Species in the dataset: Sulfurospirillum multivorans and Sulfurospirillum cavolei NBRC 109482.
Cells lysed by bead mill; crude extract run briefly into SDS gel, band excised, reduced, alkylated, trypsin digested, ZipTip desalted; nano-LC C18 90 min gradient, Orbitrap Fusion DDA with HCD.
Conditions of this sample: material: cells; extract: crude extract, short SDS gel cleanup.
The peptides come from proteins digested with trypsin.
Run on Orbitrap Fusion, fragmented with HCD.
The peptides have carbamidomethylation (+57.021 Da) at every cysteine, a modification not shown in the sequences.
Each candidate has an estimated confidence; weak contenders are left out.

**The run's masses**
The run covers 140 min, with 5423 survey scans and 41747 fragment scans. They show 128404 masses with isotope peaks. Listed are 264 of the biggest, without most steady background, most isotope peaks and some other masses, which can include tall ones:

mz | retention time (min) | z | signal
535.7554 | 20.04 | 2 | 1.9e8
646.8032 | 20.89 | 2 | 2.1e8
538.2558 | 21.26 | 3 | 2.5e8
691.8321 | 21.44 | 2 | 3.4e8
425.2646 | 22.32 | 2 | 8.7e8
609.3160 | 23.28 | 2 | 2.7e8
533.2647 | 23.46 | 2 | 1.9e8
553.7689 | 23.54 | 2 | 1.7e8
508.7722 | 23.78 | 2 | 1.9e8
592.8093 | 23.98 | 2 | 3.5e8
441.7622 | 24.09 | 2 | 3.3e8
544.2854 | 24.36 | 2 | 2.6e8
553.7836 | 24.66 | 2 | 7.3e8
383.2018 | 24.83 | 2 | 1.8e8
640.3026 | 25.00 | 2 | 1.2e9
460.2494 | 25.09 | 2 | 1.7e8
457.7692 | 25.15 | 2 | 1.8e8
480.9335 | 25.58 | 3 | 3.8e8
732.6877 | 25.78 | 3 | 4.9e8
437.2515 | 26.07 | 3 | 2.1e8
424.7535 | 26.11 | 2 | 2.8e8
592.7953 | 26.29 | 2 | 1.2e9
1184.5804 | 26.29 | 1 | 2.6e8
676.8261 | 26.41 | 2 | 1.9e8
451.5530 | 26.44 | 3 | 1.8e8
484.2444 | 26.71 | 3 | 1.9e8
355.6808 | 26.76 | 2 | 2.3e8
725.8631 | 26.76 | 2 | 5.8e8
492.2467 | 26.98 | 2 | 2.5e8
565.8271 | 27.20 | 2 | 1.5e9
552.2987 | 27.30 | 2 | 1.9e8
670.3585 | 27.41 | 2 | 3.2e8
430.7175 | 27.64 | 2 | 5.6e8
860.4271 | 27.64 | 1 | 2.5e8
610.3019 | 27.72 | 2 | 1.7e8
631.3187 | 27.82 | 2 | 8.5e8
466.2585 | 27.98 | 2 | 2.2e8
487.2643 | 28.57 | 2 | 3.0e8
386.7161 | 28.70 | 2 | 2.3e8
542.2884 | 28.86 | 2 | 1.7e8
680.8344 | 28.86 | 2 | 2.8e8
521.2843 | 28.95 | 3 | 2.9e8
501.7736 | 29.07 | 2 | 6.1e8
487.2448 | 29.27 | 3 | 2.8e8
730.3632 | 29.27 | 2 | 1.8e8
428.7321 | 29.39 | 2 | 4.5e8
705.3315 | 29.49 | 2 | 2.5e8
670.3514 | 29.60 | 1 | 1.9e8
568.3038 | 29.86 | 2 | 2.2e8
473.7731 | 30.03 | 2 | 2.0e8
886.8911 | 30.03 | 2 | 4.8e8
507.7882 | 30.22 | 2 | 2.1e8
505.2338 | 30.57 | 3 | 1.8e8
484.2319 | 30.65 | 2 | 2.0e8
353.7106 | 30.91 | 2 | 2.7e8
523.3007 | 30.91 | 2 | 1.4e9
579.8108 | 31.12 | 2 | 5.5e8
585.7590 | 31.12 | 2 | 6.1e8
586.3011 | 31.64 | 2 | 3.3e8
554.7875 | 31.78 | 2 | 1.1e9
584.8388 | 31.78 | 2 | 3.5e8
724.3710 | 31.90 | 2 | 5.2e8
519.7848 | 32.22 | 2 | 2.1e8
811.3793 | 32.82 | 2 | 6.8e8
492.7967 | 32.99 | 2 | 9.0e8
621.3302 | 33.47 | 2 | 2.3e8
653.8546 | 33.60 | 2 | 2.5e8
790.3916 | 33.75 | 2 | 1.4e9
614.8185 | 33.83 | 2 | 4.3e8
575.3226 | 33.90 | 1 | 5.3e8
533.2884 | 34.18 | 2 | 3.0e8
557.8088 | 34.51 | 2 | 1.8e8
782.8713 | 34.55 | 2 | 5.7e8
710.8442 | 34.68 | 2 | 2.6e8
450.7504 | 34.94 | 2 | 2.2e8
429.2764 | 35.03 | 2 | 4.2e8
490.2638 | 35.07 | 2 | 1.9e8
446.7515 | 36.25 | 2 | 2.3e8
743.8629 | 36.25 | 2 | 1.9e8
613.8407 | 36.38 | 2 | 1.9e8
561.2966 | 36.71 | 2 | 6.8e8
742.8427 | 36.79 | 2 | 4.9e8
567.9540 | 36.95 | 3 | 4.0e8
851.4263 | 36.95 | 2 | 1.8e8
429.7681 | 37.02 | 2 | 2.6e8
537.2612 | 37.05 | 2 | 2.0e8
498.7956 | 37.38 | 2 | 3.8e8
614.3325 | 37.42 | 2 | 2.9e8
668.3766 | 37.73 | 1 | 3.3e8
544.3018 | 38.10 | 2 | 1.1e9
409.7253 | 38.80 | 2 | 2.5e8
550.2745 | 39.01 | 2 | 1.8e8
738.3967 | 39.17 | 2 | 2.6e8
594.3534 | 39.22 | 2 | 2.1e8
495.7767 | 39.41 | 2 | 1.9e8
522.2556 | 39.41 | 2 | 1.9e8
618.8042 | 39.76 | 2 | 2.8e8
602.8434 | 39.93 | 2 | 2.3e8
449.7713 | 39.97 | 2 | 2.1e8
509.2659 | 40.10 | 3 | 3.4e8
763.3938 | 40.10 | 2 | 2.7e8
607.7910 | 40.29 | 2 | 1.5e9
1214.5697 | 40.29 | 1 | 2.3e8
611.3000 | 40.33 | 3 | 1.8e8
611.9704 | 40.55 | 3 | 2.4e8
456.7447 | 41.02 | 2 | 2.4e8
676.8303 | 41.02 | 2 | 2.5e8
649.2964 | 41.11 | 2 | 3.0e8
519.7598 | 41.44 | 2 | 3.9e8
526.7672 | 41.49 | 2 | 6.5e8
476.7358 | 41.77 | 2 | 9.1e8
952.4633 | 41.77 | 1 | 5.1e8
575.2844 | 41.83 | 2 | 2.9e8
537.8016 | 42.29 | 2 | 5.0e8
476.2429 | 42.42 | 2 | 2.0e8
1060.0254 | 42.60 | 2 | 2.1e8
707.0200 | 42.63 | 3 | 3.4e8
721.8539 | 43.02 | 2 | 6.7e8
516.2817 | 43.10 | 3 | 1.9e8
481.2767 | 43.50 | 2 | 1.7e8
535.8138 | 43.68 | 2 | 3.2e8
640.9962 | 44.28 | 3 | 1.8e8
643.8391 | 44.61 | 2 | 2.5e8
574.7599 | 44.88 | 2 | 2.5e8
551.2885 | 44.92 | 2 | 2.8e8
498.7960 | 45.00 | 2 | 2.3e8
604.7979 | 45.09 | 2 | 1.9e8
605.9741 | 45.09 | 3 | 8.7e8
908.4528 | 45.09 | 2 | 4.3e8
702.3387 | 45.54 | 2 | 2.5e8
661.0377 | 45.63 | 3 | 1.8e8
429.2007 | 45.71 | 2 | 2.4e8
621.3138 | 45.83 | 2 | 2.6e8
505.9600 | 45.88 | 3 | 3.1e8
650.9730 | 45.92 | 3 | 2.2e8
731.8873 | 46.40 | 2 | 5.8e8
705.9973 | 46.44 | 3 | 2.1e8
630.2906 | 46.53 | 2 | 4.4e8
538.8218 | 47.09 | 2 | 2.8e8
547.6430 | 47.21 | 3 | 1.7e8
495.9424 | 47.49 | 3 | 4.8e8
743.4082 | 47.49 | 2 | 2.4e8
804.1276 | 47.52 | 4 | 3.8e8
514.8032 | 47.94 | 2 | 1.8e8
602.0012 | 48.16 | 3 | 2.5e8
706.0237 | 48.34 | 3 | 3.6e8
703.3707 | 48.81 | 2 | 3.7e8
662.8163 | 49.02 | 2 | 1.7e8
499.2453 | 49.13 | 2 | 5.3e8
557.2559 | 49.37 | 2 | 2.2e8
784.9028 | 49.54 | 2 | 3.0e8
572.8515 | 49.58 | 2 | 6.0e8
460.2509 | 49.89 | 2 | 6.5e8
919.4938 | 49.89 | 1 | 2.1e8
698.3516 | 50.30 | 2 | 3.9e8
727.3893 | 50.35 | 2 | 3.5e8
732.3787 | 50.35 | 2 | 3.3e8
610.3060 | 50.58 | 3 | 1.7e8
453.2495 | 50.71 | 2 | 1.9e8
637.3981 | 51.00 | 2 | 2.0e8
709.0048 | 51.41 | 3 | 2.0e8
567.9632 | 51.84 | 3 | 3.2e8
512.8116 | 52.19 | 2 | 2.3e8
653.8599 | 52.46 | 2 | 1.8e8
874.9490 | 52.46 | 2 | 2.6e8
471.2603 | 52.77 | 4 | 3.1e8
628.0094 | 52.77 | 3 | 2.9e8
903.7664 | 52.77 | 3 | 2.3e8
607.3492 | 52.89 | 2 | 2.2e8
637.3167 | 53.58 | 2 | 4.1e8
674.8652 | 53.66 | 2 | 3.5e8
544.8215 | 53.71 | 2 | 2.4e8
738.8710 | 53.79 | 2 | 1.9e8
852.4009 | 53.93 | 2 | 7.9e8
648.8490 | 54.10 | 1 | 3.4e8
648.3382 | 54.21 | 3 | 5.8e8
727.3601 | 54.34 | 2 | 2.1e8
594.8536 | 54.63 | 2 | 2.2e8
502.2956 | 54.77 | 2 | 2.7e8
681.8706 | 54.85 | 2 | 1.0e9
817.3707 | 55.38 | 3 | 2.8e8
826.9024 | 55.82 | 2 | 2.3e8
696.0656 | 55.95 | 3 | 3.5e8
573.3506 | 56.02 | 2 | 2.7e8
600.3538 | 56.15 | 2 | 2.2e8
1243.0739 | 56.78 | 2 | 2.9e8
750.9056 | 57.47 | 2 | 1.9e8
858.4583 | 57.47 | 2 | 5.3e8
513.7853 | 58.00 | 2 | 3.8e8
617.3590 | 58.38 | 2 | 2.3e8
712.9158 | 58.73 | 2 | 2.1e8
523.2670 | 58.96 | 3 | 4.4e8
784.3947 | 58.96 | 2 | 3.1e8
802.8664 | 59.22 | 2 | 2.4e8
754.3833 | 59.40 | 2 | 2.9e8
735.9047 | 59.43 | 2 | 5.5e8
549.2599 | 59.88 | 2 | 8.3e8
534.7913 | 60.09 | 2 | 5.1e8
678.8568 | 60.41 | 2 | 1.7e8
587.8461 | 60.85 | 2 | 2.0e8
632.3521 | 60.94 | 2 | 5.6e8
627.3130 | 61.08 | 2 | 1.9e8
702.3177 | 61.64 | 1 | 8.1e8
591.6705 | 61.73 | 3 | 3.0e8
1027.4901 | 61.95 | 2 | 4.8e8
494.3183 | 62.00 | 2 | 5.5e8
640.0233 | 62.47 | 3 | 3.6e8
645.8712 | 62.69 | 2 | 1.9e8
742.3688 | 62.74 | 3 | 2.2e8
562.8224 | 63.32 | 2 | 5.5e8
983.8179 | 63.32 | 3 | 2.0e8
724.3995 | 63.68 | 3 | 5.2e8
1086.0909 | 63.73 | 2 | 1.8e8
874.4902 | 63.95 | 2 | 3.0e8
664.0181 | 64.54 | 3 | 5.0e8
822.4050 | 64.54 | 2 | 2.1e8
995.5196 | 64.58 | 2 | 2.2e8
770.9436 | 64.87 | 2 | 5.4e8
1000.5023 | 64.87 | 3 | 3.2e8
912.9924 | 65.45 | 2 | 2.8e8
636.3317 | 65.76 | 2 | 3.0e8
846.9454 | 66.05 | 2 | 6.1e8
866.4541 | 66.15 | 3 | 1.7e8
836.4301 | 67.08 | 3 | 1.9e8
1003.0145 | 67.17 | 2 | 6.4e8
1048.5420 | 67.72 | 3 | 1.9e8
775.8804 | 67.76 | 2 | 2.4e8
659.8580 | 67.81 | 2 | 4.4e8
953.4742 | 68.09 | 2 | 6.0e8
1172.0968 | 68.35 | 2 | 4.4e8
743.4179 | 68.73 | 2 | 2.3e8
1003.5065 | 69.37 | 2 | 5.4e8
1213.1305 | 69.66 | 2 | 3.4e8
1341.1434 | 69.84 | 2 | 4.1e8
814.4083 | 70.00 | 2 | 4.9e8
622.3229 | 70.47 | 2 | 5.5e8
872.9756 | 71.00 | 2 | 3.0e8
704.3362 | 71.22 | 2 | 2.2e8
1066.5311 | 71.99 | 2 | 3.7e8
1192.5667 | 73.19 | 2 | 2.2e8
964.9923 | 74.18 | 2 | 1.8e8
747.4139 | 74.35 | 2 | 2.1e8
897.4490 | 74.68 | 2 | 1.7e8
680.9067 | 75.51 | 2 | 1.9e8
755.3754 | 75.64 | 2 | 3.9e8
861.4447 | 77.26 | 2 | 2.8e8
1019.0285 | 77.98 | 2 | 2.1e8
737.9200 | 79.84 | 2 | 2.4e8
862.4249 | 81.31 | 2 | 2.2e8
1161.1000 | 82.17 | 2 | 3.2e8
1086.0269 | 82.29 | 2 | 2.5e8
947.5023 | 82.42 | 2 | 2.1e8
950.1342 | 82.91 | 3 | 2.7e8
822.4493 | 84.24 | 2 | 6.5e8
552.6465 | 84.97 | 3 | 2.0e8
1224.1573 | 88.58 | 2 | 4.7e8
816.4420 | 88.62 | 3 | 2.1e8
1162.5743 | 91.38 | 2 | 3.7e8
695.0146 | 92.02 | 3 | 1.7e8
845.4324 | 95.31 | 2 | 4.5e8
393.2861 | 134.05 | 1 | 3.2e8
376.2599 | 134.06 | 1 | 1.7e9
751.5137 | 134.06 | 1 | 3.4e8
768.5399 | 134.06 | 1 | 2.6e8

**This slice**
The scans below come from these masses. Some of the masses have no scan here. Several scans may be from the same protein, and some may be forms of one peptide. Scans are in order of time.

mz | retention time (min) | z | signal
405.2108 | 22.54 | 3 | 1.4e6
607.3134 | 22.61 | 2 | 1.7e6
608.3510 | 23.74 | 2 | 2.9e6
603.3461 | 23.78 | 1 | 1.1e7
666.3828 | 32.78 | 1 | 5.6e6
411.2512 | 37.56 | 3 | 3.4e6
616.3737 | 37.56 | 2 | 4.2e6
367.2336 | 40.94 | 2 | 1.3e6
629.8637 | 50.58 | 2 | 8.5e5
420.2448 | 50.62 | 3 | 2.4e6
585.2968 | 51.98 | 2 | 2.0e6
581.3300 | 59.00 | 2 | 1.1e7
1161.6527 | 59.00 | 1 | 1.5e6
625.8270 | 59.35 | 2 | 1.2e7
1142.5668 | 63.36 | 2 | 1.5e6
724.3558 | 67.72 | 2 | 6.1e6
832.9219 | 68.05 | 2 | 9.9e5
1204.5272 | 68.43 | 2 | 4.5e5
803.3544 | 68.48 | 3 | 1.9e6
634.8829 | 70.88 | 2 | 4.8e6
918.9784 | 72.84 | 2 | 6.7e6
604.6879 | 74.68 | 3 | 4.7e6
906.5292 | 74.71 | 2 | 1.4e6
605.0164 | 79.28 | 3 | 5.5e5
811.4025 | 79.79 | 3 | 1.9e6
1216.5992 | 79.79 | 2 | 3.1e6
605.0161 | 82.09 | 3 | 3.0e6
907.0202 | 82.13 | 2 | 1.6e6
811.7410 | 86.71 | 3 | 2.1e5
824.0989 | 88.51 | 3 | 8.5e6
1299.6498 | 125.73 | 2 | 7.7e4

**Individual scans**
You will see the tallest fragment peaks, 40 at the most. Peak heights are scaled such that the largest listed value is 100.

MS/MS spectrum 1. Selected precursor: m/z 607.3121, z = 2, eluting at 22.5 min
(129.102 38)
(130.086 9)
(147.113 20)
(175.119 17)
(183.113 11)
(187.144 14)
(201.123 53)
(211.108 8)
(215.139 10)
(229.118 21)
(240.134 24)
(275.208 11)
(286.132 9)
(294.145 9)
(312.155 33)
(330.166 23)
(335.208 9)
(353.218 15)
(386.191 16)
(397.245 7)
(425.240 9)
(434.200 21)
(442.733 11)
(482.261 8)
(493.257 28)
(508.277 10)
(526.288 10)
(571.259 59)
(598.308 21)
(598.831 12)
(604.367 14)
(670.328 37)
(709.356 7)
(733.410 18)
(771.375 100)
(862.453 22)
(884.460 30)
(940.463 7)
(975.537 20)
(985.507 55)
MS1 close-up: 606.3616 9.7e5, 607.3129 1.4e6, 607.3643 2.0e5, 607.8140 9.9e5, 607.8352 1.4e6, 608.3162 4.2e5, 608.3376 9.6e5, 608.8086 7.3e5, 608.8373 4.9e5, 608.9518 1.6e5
Fragment matches: [(175.119, "y1 +R"), (434.200, "y4 +SGD"), (571.259, "y5 +H"), (286.132, "y5++"), (670.328, "y6 +V"), (771.375, "y7 +T"), (386.191, "y7++"), (884.460, "y8 +I"), (442.733, "y8++"), (985.507, "y9 +T"), (493.257, "y9++"), (229.118, "b2 +EV"), (330.166, "b3 +T"), (211.108, "b2-H2O"), (312.155, "b3-H2O"), (425.240, "b4-H2O"), (526.288, "b5-H2O"), (201.123, "a2"), (598.308, "parent-H2O++"), (187.144, "internal TI-CO"), (215.139, "internal TI")]
Peptide candidates:
1) EVTITVHSGDR [near certain, 99%]

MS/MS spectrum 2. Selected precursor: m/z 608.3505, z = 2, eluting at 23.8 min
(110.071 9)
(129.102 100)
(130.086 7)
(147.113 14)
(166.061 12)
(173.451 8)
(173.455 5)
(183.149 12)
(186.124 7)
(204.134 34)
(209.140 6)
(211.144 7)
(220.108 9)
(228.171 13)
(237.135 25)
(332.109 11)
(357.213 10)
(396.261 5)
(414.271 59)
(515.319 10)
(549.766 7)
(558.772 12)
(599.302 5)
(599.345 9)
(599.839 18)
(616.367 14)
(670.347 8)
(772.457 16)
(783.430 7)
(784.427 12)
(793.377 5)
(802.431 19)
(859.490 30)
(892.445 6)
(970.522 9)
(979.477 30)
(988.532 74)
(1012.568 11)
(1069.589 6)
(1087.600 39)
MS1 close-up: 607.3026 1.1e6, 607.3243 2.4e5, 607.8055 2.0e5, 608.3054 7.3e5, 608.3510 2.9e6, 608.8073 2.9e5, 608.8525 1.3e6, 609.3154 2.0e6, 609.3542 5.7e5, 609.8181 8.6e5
Fragment matches: [(147.113, "y1 +K"), (204.134, "y2 +G"), (414.271, "y4 +PL"), (515.319, "y5 +T"), (616.367, "y6 +T"), (772.457, "y8 +GV"), (859.490, "y9 +S"), (988.532, "y10 +E"), (1087.600, "y11 +V"), (228.171, "b2 +KV"), (357.213, "b3 +E"), (802.431, "b8"), (1012.568, "b10 +PL"), (1069.589, "b11 +G"), (129.102, "y1-H2O"), (130.086, "y1-NH3"), (186.124, "y2-H2O"), (396.261, "y4-H2O"), (970.522, "y10-H2O"), (211.144, "b2-NH3"), (784.427, "b8-H2O"), (599.345, "parent-H2O++"), (599.839, "parent-NH3++")]
Peptide candidates:
1) KVESGVTTPLGK [near certain, 99%]

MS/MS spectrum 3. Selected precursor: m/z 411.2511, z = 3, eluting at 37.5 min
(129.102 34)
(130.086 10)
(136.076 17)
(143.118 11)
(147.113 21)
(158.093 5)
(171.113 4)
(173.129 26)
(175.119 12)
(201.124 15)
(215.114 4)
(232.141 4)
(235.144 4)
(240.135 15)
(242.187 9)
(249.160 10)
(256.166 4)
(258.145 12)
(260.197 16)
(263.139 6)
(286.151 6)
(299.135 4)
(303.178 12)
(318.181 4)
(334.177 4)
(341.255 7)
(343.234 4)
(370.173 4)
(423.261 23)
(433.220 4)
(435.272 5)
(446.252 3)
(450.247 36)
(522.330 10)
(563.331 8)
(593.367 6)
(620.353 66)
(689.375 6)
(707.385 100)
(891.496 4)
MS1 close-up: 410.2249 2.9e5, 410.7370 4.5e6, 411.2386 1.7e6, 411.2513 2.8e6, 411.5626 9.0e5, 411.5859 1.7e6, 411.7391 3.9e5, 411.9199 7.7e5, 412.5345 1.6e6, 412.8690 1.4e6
Fragment matches: [(147.113, "y1 +K"), (260.197, "y2 +L"), (423.261, "y3 +Y"), (522.330, "y4 +V"), (593.367, "y5 +A"), (891.496, "y8 +PSN"), (446.252, "y8++"), (242.187, "b2 +LK"), (341.255, "b3 +V"), (129.102, "y1-H2O"), (130.086, "y1-NH3"), (299.135, "internal PSN"), (334.177, "internal AVY"), (370.173, "internal PSNA"), (136.076, "Imm-Y")]
Peptide candidates:
1) LKVPSNAVYLK [near certain, 99%]
Probable co-eluting peptide: ISGLFAGR, 2+, precursor 410.74. Ions: y1 175.119, b2 201.124, y2 232.141, b3 258.145, y3 303.178, y4 450.247, y5 563.331, y6 620.353, y7 707.385

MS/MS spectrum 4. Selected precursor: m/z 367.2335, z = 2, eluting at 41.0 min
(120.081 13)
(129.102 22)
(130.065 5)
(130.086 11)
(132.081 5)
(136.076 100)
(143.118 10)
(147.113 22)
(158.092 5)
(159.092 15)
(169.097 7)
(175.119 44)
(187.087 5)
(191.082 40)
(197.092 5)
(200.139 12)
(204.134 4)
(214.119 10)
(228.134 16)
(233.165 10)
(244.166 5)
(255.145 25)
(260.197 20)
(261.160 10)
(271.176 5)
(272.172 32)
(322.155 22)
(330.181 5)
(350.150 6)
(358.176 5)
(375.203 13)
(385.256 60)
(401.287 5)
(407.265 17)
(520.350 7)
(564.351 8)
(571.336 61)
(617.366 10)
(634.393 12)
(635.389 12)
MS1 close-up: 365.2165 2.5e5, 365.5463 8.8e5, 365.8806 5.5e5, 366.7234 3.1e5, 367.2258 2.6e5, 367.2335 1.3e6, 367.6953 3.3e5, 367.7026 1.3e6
Fragment matches: [(147.113, "y1 +K"), (204.134, "y2 +G"), (261.160, "b2 +FI"), (129.102, "y1-H2O"), (130.086, "y1-NH3"), (233.165, "a2"), (120.081, "Imm-F")]
Peptide candidates:
1) FIVLGGK [toss-up, 45%]
2) other [toss-up, 55%]

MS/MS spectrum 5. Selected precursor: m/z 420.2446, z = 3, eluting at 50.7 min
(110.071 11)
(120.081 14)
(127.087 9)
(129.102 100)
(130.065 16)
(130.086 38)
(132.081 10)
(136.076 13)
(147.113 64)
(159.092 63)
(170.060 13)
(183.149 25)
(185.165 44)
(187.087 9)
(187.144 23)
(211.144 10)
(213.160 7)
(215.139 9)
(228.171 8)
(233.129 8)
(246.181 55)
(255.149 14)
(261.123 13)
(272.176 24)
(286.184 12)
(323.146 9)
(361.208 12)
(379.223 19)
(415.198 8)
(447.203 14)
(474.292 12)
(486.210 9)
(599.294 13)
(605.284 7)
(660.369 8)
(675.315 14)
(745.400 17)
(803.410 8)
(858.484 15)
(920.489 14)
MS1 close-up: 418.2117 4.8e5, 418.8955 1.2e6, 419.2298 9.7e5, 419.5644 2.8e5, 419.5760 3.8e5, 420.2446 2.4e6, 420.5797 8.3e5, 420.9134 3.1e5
Fragment matches: [(147.113, "y1 +K"), (246.181, "y2 +V"), (361.208, "y3 +D"), (474.292, "y4 +I"), (660.369, "y5 +W"), (920.489, "y7 +PY"), (211.144, "b2 +PL"), (129.102, "y1-H2O"), (130.086, "y1-NH3"), (228.171, "y2-H2O"), (183.149, "a2"), (415.198, "internal WID"), (447.203, "internal PYW"), (675.315, "internal PYWID"), (136.076, "Imm-Y"), (159.092, "Imm-W")]
Peptide candidates:
1) PLKPYWIDVK [near certain, 99%]

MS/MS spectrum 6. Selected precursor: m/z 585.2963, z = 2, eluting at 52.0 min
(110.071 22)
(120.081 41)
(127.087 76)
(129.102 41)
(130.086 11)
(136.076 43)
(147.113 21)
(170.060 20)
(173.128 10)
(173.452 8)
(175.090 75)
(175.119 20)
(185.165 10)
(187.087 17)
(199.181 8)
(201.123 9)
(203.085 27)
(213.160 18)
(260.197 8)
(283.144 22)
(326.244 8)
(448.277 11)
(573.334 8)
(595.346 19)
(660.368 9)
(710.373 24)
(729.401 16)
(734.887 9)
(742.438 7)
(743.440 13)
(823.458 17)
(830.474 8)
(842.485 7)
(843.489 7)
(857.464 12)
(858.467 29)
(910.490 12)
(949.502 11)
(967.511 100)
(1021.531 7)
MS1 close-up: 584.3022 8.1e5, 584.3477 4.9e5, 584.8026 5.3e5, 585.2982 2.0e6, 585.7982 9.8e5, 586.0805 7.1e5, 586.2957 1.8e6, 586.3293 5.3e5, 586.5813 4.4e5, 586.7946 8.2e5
Fragment matches: [(147.113, "y1 +K"), (260.197, "y2 +I"), (448.277, "y4 +ST"), (595.346, "y5 +F"), (710.373, "y6 +D"), (823.458, "y7 +L"), (910.490, "y8 +S"), (967.511, "y9 +G"), (203.085, "b2 +AM"), (129.102, "y1-H2O"), (130.086, "y1-NH3"), (949.502, "y9-H2O"), (175.090, "a2"), (173.128, "internal SL-CO"), (201.123, "internal SL"), (120.081, "Imm-F")]
Peptide candidates:
1) AMGSLDFSTIK [near certain, 99%]

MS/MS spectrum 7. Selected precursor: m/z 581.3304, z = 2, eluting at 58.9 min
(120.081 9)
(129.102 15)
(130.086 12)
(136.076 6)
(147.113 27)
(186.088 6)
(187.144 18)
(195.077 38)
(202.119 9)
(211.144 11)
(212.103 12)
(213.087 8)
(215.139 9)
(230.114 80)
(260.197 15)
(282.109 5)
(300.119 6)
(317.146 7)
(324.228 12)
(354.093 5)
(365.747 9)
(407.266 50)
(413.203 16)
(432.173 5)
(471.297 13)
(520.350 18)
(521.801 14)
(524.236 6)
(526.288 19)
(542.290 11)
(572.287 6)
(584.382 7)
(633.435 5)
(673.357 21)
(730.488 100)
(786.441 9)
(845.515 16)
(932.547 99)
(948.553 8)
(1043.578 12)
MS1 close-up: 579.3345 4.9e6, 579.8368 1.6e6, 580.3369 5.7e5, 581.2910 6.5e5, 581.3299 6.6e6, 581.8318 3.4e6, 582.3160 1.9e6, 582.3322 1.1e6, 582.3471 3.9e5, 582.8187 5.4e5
Fragment matches: [(147.113, "y1 +K"), (260.197, "y2 +L"), (407.266, "y3 +F"), (520.350, "y4 +I"), (633.435, "y5 +L"), (730.488, "y6 +P"), (365.747, "y6++"), (845.515, "y7 +D"), (932.547, "y8 +S"), (230.114, "b2 +TQ"), (317.146, "b3 +S"), (432.173, "b4 +D"), (129.102, "y1-H2O"), (130.086, "y1-NH3"), (1043.578, "y9-NH3"), (521.801, "y9-H2O++"), (212.103, "b2-H2O"), (213.087, "b2-NH3"), (300.119, "b3-NH3"), (202.119, "a2"), (211.144, "internal PL"), (324.228, "internal PLI"), (413.203, "internal SDPL"), (471.297, "internal PLIF"), (584.382, "internal PLIFL"), (120.081, "Imm-F")]
Peptide candidates:
1) TQSDPLIFLK [near certain, 99%]

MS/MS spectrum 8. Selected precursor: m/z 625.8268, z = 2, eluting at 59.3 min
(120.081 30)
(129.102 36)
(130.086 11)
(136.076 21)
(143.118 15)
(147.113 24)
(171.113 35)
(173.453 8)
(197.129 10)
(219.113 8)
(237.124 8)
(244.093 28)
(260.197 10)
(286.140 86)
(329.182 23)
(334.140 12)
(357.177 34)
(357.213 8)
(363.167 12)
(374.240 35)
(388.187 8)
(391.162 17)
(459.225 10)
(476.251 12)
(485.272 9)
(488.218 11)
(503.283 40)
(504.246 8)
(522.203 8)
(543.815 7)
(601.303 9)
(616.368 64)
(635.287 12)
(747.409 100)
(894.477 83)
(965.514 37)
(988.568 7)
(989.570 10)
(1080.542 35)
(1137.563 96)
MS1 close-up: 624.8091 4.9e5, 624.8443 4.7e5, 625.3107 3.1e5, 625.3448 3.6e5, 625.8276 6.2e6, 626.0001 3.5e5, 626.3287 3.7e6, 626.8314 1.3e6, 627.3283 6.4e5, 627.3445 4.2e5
Fragment matches: [(147.113, "y1 +K"), (260.197, "y2 +I"), (374.240, "y3 +N"), (503.283, "y4 +E"), (616.368, "y5 +L"), (747.409, "y6 +M"), (894.477, "y7 +F"), (965.514, "y8 +A"), (1080.542, "y9 +D"), (1137.563, "y10 +G"), (171.113, "b2 +IG"), (286.140, "b3 +D"), (357.177, "b4 +A"), (504.246, "b5 +F"), (635.287, "b6 +M"), (129.102, "y1-H2O"), (130.086, "y1-NH3"), (357.213, "y3-NH3"), (485.272, "y4-H2O"), (143.118, "a2"), (329.182, "a4"), (476.251, "a5"), (219.113, "internal AF"), (244.093, "internal EN"), (334.140, "internal DAF"), (391.162, "internal GDAF"), (488.218, "internal MLEN"), (120.081, "Imm-F")]
Peptide candidates:
1) IGDAFMLENIK [near certain, 99%]

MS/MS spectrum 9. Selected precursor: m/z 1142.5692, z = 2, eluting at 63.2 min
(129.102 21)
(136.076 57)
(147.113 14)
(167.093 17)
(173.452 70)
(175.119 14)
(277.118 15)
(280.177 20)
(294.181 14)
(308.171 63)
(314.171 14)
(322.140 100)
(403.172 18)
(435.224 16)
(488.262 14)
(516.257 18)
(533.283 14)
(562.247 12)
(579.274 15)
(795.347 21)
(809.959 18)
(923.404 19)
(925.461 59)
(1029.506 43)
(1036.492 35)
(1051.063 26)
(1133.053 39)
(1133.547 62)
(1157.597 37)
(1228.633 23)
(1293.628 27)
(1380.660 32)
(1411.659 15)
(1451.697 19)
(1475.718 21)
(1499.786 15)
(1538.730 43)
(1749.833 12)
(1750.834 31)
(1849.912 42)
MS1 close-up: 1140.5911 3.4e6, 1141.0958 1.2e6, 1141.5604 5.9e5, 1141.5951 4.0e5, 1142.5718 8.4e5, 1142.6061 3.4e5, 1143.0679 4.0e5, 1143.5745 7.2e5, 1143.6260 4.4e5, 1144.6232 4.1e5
Fragment matches: [(175.119, "y1 +R"), (579.274, "y5"), (795.347, "y7 +SE"), (923.404, "y8 +Q"), (1036.492, "y9 +L"), (1293.628, "y12 +GSI"), (1380.660, "y13 +S"), (1451.697, "y14 +A"), (1538.730, "y15 +S"), (1849.912, "y18 +PTL"), (925.461, "y18++"), (322.140, "b3 +SAY"), (435.224, "b4 +L"), (562.247, "y5-NH3"), (136.076, "Imm-Y")]
Peptide candidates:
1) SAYLPTLSASGSILQSESSETR [near certain, 99%]

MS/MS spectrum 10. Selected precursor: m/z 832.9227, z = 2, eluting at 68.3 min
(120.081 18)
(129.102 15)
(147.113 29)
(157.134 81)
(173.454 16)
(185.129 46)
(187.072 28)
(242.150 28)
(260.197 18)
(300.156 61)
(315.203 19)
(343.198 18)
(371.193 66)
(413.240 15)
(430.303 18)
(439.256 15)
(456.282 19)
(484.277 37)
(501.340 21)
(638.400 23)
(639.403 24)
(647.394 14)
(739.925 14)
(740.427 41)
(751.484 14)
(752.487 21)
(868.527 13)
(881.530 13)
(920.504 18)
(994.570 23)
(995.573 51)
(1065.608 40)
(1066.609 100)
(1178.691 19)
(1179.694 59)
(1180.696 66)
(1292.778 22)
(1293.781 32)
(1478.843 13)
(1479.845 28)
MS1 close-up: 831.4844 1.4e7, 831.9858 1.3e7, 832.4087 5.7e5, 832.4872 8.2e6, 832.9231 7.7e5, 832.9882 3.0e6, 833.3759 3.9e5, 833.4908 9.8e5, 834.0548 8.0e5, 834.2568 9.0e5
Fragment matches: [(147.113, "y1 +K"), (315.203, "y3 +PA"), (187.072, "b2 +GE"), (129.102, "y1-H2O"), (120.081, "Imm-F")]
Peptide candidates:
1) GEFPDYCVIVGIPAK [toss-up, 60%]
2) other [toss-up, 40%]
Probable co-eluting peptide: AIGELLANELHAGLIK, 2+, precursor 831.48. Ions: b2 185.129, b3 242.150, y2 260.197, b4 371.193, y4 430.303, b5 484.277, y5 501.340, y6 638.400, y7 751.484, y9 994.570, y10 1065.608, y11 1178.691

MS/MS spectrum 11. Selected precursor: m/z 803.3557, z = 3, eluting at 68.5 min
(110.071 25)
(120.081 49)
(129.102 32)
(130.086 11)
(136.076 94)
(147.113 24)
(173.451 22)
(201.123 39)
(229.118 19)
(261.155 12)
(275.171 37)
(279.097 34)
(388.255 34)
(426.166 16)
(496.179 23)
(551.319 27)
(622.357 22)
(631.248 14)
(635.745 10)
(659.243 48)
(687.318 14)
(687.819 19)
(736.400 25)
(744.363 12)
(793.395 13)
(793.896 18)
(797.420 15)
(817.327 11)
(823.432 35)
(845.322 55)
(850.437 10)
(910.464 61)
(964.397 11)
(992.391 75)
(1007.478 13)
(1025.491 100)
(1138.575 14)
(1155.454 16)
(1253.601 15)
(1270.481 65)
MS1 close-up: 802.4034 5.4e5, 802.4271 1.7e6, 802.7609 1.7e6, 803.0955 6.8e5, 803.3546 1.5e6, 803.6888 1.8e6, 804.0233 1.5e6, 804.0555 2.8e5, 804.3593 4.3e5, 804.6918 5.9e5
Fragment matches: [(147.113, "y1 +K"), (275.171, "y3 +GA"), (388.255, "y4 +L"), (551.319, "y5 +Y"), (622.357, "y6 +A"), (736.400, "y7 +N"), (823.432, "y8 +S"), (910.464, "y9 +S"), (1025.491, "y10 +D"), (1138.575, "y11 +I"), (1253.601, "y12 +D"), (496.179, "b4"), (659.243, "b5 +Y"), (845.322, "b6 +W"), (992.391, "b7 +F"), (1155.454, "b8 +Y"), (1270.481, "b9 +D"), (635.745, "b9++"), (129.102, "y1-H2O"), (130.086, "y1-NH3"), (201.123, "y2-NH3"), (1007.478, "y10-H2O"), (631.248, "a5"), (817.327, "a6"), (964.397, "a7"), (229.118, "internal DI"), (279.097, "internal YD"), (426.166, "internal FYD"), (110.071, "Imm-H"), (120.081, "Imm-F"), (136.076, "Imm-Y")]
Peptide candidates:
1) NEDHYWFYDIDSSNAYLGAK [near certain, 99%]

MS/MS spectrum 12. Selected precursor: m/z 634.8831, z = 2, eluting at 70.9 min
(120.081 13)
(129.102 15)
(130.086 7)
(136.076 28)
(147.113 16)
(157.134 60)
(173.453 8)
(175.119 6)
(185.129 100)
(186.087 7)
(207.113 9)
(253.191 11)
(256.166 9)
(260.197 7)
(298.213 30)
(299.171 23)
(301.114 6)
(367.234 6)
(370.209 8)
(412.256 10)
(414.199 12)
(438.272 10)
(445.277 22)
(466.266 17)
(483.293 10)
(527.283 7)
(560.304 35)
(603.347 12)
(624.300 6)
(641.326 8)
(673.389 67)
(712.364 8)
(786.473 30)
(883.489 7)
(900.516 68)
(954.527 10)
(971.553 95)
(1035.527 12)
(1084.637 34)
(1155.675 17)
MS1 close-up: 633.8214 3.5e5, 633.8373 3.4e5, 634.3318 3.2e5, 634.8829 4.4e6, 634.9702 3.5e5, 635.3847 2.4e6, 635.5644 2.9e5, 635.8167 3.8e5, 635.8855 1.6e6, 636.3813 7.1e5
Fragment matches: [(147.113, "y1 +K"), (260.197, "y2 +I"), (445.277, "y4 +NA"), (560.304, "y5 +D"), (673.389, "y6 +I"), (786.473, "y7 +L"), (900.516, "y8 +N"), (971.553, "y9 +A"), (1084.637, "y10 +I"), (1155.675, "y11 +A"), (185.129, "b2 +IA"), (298.213, "b3 +I"), (483.293, "b5 +AN"), (129.102, "y1-H2O"), (130.086, "y1-NH3"), (883.489, "y8-NH3"), (954.527, "y9-NH3"), (466.266, "b5-NH3"), (157.134, "a2"), (186.087, "internal AN"), (256.166, "internal AIA"), (299.171, "internal IAN"), (301.114, "internal DNA"), (370.209, "internal AIAN"), (412.256, "internal IANL"), (414.199, "internal IDNA")]
Peptide candidates:
1) IAIANLIDNAIK [near certain, 99%]

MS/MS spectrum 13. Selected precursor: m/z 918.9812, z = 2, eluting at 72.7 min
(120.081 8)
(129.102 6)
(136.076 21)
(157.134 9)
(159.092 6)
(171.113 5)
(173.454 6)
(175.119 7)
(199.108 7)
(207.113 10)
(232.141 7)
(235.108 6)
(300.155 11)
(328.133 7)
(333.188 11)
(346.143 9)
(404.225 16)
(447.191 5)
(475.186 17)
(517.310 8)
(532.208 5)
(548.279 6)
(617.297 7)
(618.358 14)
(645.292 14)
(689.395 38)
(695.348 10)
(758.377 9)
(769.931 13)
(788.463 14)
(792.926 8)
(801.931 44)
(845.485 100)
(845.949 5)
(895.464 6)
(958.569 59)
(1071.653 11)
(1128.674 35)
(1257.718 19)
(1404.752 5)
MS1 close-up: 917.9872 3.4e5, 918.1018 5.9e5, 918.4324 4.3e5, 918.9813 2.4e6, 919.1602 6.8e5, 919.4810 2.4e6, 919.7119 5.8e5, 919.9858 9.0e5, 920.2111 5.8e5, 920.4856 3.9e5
Fragment matches: no ion series assigned
Peptide candidates: none found

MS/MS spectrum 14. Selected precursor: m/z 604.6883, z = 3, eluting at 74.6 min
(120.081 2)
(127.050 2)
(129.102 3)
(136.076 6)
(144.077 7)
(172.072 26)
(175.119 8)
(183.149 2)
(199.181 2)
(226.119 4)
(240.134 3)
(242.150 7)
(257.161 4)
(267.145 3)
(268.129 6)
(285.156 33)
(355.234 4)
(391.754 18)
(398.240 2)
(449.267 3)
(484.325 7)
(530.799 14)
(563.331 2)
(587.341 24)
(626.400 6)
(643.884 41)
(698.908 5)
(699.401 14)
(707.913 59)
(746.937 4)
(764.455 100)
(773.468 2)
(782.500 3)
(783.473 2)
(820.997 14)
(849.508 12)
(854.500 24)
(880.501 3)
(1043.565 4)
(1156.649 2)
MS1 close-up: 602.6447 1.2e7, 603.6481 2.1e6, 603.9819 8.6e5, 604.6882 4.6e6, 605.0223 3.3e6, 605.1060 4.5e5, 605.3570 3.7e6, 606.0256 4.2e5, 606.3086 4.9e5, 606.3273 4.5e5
Fragment matches: [(175.119, "y1 +R"), (626.400, "y5"), (782.500, "y6 +R"), (391.754, "y6++"), (449.267, "y7++ +D"), (530.799, "y8++ +Y"), (587.341, "y9++ +L"), (643.884, "y10++ +L"), (707.913, "y11++ +Q"), (764.455, "y12++ +L"), (820.997, "y13++ +L"), (849.508, "y14++ +G"), (172.072, "b2 +NG"), (285.156, "b3 +L"), (398.240, "b4 +L"), (698.908, "b12++"), (880.501, "y7-NH3"), (1043.565, "y8-NH3"), (1156.649, "y9-NH3"), (699.401, "y11-NH3++"), (267.145, "b3-H2O"), (268.129, "b3-NH3"), (144.077, "a2"), (257.161, "a3"), (242.150, "internal LQ"), (355.234, "internal LLQ"), (136.076, "Imm-Y")]
Peptide candidates:
1) NGLLQLLYDRPIQLR [near certain, 99%]

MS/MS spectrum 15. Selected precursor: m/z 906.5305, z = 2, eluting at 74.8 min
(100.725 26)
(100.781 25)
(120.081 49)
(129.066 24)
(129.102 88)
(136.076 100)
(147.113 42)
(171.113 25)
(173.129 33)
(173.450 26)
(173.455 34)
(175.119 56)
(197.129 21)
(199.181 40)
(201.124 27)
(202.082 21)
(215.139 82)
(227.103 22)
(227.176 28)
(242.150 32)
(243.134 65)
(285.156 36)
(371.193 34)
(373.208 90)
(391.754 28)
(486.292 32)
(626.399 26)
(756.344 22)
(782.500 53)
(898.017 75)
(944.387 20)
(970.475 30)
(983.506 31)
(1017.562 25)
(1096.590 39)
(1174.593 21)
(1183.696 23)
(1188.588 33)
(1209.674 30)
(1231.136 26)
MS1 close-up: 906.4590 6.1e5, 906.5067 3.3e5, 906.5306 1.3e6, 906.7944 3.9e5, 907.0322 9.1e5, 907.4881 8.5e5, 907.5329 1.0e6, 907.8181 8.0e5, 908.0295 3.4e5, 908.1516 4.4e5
Same neutral mass as scan 14, at another charge and at about the same time. Shared peaks include that scan's b3, y1, y5 and y6.
Fragment matches: [(175.119, "y1 +R"), (626.399, "y5"), (782.500, "y6 +R"), (285.156, "b3 +NGL"), (898.017, "parent-NH3++"), (136.076, "Imm-Y")]
Peptide candidates:
1) NGLLQLLYDRPIQLR [very likely, 90%]

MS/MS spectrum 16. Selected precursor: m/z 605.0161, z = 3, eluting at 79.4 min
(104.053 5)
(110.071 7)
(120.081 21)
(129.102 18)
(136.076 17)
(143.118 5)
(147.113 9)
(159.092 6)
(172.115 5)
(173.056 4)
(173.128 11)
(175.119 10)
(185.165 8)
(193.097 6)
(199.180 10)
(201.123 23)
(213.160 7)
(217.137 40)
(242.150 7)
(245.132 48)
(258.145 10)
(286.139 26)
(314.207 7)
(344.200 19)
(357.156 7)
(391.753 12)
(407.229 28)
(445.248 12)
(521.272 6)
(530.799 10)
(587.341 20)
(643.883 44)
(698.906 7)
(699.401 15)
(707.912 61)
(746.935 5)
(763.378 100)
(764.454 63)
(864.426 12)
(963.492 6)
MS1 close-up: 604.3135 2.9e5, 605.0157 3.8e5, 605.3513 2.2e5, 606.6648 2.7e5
Compared with scan 14, the neutral mass is about 0.98 Da heavier. The peaks in common include that scan's y1, y6++, y8++, y9++, y10++, y11++ and y12++. Shifted by that mass: that scan's b2 to 173.056, b3 to 286.139.
Fragment matches: [(175.119, "y1 +R"), (391.753, "y6++"), (530.799, "y8++ +YD"), (587.341, "y9++ +L"), (643.883, "y10++ +L"), (707.912, "y11++ +Q"), (764.454, "y12++ +L"), (173.056, "b2 +N(+0.98)G"), (286.139, "b3 +L"), (698.906, "y11-H2O++"), (258.145, "a3"), (242.150, "internal LQ"), (136.076, "Imm-Y")]
Peptide candidates:
1) N(+0.98)GLLQLLYDRPIQLR [near certain, 98%]

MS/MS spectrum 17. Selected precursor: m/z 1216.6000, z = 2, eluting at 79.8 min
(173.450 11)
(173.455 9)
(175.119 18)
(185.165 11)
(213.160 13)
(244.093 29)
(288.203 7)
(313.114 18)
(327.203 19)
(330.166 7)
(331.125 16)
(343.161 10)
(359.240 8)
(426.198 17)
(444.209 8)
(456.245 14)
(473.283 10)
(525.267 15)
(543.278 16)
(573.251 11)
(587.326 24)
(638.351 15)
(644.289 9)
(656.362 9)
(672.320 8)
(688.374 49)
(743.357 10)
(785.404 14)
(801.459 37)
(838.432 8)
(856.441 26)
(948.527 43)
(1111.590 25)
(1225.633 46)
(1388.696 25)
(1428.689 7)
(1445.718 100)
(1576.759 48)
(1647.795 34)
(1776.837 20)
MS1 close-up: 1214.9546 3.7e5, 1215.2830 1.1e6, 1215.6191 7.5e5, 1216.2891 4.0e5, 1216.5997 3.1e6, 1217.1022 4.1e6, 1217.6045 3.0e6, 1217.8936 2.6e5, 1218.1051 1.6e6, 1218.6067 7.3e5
Fragment matches: [(175.119, "y1 +R"), (288.203, "y2 +L"), (359.240, "y3 +A"), (473.283, "y4 +N"), (587.326, "y5 +N"), (688.374, "y6 +T"), (801.459, "y7 +L"), (948.527, "y8 +F"), (1111.590, "y9 +Y"), (1225.633, "y10 +N"), (1388.696, "y11 +Y"), (1445.718, "y12 +G"), (1576.759, "y13 +M"), (1647.795, "y14 +A"), (1776.837, "y15 +E"), (213.160, "b2 +IV"), (327.203, "b3 +N"), (456.245, "b4 +E"), (543.278, "b5 +S"), (656.362, "b6 +L"), (785.404, "b7 +E"), (856.441, "b8 +A"), (1428.689, "y12-NH3"), (525.267, "b5-H2O"), (638.351, "b6-H2O"), (838.432, "b8-H2O"), (185.165, "a2"), (244.093, "internal NE"), (313.114, "internal NES-H2O"), (330.166, "internal ESL"), (331.125, "internal NES"), (343.161, "internal VNE"), (444.209, "internal NESL")]
Peptide candidates:
1) IVNESLEAMGYNYFLTNNALR [near certain, 99%]

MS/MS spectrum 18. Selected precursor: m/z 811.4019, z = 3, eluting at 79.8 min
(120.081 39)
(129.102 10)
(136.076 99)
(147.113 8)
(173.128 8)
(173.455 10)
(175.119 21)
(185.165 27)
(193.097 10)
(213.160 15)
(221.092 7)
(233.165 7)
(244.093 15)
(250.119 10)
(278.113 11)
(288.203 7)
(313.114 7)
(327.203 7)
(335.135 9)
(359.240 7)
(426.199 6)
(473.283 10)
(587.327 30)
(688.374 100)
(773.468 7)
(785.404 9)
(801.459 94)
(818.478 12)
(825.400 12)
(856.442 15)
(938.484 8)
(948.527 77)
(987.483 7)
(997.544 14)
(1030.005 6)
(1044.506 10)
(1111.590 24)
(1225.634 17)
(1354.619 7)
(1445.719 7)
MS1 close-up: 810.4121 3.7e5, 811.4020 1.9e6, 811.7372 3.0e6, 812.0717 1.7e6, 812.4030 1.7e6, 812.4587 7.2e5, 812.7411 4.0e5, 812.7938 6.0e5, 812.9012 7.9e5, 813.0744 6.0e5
Same neutral mass as scan 17, at another charge and at about the same time. Recurring here: scan 17's y4, y5, y6, y7, y8, y9, y10 and y12.
Fragment matches: [(175.119, "y1 +R"), (288.203, "y2 +L"), (359.240, "y3 +A"), (473.283, "y4 +N"), (587.327, "y5 +N"), (688.374, "y6 +T"), (801.459, "y7 +L"), (948.527, "y8 +F"), (1111.590, "y9 +Y"), (1225.634, "y10 +N"), (1445.719, "y12 +GY"), (213.160, "b2 +IV"), (327.203, "b3 +N"), (785.404, "b7"), (856.442, "b8 +A"), (987.483, "b9 +M"), (1044.506, "b10 +G"), (185.165, "a2"), (193.097, "internal GY-CO"), (221.092, "internal GY"), (244.093, "internal NE"), (250.119, "internal YN-CO"), (278.113, "internal YN"), (335.135, "internal GYN"), (120.081, "Imm-F"), (136.076, "Imm-Y")]
Peptide candidates:
1) IVNESLEAMGYNYFLTNNALR [near certain, 99%]

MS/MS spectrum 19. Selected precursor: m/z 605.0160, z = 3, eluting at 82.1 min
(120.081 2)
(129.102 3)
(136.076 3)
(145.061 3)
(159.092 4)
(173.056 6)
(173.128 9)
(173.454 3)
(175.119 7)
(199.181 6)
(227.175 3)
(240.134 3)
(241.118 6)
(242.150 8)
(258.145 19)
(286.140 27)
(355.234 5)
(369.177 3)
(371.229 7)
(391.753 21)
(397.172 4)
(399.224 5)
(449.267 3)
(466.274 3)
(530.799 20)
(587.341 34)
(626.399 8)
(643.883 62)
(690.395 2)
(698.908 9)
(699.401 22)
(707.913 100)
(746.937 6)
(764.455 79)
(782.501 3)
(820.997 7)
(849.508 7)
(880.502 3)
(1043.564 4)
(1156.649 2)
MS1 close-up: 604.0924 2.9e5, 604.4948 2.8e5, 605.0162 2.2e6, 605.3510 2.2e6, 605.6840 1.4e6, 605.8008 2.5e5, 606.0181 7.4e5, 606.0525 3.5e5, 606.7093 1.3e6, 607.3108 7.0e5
Same precursor as scan 16, but 3 min later. The peaks in common include that scan's b3, y1, y6++, y8++, y9++, y10++, y11++ and y12++.
Fragment matches: [(175.119, "y1 +R"), (626.399, "y5"), (782.501, "y6 +R"), (391.753, "y6++"), (449.267, "y7++ +D"), (530.799, "y8++ +Y"), (587.341, "y9++ +L"), (643.883, "y10++ +L"), (707.913, "y11++ +Q"), (764.455, "y12++ +L"), (820.997, "y13++ +L"), (849.508, "y14++ +G"), (173.056, "b2 +N(+0.98)G"), (286.140, "b3 +L"), (399.224, "b4 +L"), (880.502, "y7-NH3"), (1043.564, "y8-NH3"), (1156.649, "y9-NH3"), (698.908, "y11-H2O++"), (690.395, "b12-H2O++"), (145.061, "a2"), (258.145, "a3"), (371.229, "a4"), (199.181, "internal LL-CO"), (227.175, "internal LL"), (242.150, "internal LQ"), (355.234, "internal LLQ"), (136.076, "Imm-Y")]
Peptide candidates:
1) N(+0.98)GLLQLLYDRPIQLR [near certain, 99%]

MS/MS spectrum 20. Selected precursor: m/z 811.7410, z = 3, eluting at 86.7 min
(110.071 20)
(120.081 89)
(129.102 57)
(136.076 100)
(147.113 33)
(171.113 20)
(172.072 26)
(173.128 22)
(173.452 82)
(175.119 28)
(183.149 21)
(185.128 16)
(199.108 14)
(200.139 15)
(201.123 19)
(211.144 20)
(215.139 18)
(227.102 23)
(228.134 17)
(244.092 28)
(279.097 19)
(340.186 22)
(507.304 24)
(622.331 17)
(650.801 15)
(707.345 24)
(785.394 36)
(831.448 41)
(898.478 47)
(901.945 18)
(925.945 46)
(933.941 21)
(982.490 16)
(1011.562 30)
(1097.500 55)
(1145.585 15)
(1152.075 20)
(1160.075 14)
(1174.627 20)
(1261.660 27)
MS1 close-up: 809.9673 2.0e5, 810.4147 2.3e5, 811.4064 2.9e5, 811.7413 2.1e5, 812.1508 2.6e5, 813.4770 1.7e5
Fragment matches: [(175.119, "y1 +R"), (507.304, "y4 +FGK"), (622.331, "y5 +D"), (785.394, "y6 +Y"), (898.478, "y7 +L"), (1011.562, "y8 +L"), (1174.627, "y9 +Y"), (1261.660, "y10 +S"), (831.448, "y14++"), (172.072, "b2 +NG"), (173.128, "internal IS-CO"), (200.139, "internal NI-CO"), (201.123, "internal IS"), (215.139, "internal TL"), (228.134, "internal NI"), (244.092, "internal DQ"), (279.097, "internal YD"), (120.081, "Imm-F"), (136.076, "Imm-Y")]
Peptide candidates:
1) NGDQENISVTLSYLLYDFGKR at M+1 [likely, 80%]
2) NGDQEN(+0.98)ISVTLSYLLYDFGKR [long shot, 10%]
Deamidation and a 13C precursor both add about 1 Da.

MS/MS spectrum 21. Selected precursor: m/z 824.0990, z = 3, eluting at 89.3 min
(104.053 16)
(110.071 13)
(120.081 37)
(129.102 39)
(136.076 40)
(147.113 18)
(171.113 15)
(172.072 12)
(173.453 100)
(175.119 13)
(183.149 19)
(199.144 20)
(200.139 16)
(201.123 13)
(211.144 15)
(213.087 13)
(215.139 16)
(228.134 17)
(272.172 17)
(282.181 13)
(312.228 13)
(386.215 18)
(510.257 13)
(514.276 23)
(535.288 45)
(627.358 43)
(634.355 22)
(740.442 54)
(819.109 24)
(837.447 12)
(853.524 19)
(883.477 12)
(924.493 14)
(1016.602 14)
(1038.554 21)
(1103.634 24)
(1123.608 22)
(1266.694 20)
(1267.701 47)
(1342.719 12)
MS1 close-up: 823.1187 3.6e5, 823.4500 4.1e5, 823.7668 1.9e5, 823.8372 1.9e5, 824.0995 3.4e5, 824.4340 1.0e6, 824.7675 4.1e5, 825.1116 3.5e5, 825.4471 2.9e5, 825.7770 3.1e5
Fragment matches: [(175.119, "y1 +R"), (272.172, "y2 +P"), (386.215, "y3 +N"), (514.276, "y4 +Q"), (627.358, "y5 +L"), (740.442, "y6 +L"), (853.524, "y7 +I"), (1267.701, "y11"), (634.355, "y11++"), (228.134, "internal GGL"), (104.053, "Imm-M")]
Peptide candidates:
1) SAQGGLASVLGMMPDTTILLQNPR [very likely, 90%]

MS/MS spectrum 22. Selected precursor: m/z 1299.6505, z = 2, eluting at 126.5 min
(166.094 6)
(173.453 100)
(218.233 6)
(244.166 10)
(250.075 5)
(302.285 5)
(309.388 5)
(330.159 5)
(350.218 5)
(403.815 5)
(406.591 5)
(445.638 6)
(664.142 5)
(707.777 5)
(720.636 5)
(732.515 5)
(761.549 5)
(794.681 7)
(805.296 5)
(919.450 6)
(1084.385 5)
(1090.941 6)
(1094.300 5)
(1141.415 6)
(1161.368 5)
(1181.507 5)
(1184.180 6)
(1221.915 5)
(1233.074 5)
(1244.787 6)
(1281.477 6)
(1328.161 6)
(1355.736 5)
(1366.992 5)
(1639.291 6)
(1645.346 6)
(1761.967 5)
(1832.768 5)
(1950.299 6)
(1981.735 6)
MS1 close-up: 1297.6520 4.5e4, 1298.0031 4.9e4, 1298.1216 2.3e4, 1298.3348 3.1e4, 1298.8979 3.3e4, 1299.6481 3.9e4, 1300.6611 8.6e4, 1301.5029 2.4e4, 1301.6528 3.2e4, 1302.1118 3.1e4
Fragment matches: no ion series assigned
Peptide candidates: no peptide assigned

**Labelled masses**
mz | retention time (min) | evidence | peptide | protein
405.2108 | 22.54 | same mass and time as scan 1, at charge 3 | EVTITVHSGDR | Periplasmic protein (A0AA86AIX3)
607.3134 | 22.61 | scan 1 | EVTITVHSGDR | Periplasmic protein (A0AA86AIX3)
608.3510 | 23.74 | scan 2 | KVESGVTTPLGK | Periplasmic protein (A0AA86AIX3)
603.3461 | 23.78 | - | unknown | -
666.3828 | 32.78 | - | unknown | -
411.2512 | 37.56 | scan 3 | LKVPSNAVYLK | Periplasmic protein (A0AA86AIX3)
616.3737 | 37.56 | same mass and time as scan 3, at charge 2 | LKVPSNAVYLK | Periplasmic protein (A0AA86AIX3)
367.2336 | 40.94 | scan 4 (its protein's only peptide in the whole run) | FIVLGGK (only a guess) | tRNA 2-selenouridine(34) synthase MnmH (A0A2D3W680), if the peptide is right (rests on one peptide)
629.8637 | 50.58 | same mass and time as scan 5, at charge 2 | PLKPYWIDVK | Periplasmic protein (A0AA86AIX3)
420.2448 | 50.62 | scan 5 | PLKPYWIDVK | Periplasmic protein (A0AA86AIX3)
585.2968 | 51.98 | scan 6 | AMGSLDFSTIK | Outer membrane efflux protein (A0AA86ANS2)
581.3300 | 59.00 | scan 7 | TQSDPLIFLK | Periplasmic protein (A0AA86AIX3)
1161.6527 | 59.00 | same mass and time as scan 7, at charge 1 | TQSDPLIFLK | Periplasmic protein (A0AA86AIX3)
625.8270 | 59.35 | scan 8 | IGDAFMLENIK | Periplasmic protein (A0AA86AIX3)
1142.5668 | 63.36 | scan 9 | SAYLPTLSASGSILQSESSETR | Outer membrane efflux protein (A0AA86ANS2)
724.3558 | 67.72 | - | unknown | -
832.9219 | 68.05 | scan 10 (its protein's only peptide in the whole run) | GEFPDYCVIVGIPAK (uncertain) | O-acetyltransferase (A0AA86DYW7), if the peptide is right (rests on one peptide)
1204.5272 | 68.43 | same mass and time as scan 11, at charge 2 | NEDHYWFYDIDSSNAYLGAK | Periplasmic protein (A0AA86AIX3)
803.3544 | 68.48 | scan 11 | NEDHYWFYDIDSSNAYLGAK | Periplasmic protein (A0AA86AIX3)
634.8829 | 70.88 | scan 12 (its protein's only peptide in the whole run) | IAIANLIDNAIK | histidine kinase (A0AA86E3P6) (rests on one peptide)
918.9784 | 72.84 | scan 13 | unknown | -
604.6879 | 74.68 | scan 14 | NGLLQLLYDRPIQLR | Periplasmic protein (A0AA86AIX3)
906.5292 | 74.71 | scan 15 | NGLLQLLYDRPIQLR | Periplasmic protein (A0AA86AIX3)
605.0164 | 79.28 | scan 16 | N(+0.98)GLLQLLYDRPIQLR | Periplasmic protein (A0AA86AIX3)
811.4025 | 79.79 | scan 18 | IVNESLEAMGYNYFLTNNALR | Periplasmic protein (A0AA86AIX3)
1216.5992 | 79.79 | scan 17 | IVNESLEAMGYNYFLTNNALR | Periplasmic protein (A0AA86AIX3)
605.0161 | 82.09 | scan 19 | N(+0.98)GLLQLLYDRPIQLR | Periplasmic protein (A0AA86AIX3)
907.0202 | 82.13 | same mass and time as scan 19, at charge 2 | N(+0.98)GLLQLLYDRPIQLR | Periplasmic protein (A0AA86AIX3)
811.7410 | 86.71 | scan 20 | NGDQENISVTLSYLLYDFGKR at M+1 (uncertain) | Outer membrane efflux protein (A0AA86ANS2)
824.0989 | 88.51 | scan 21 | SAQGGLASVLGMMPDTTILLQNPR | Outer membrane efflux protein (A0AA86ANS2)
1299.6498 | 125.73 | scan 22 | unknown | -

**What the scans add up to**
- Scans 1, 2, 3, 5, 7, 8, 11, 14, 15, 16, 17, 18 and 19: 9 peptides of Periplasmic protein (SMUL_0228, A0AA86AIX3). These scans cover residues 69-83, 88-118, 157-198, 202-212 and 241-262 of its 271 residues.
- Scans 6, 9, 20 and 21: 4 peptides of Outer membrane efflux protein (SMUL_2423, A0AA86ANS2). These scans cover residues 85-127, 224-247 and 439-449 of its 452 residues.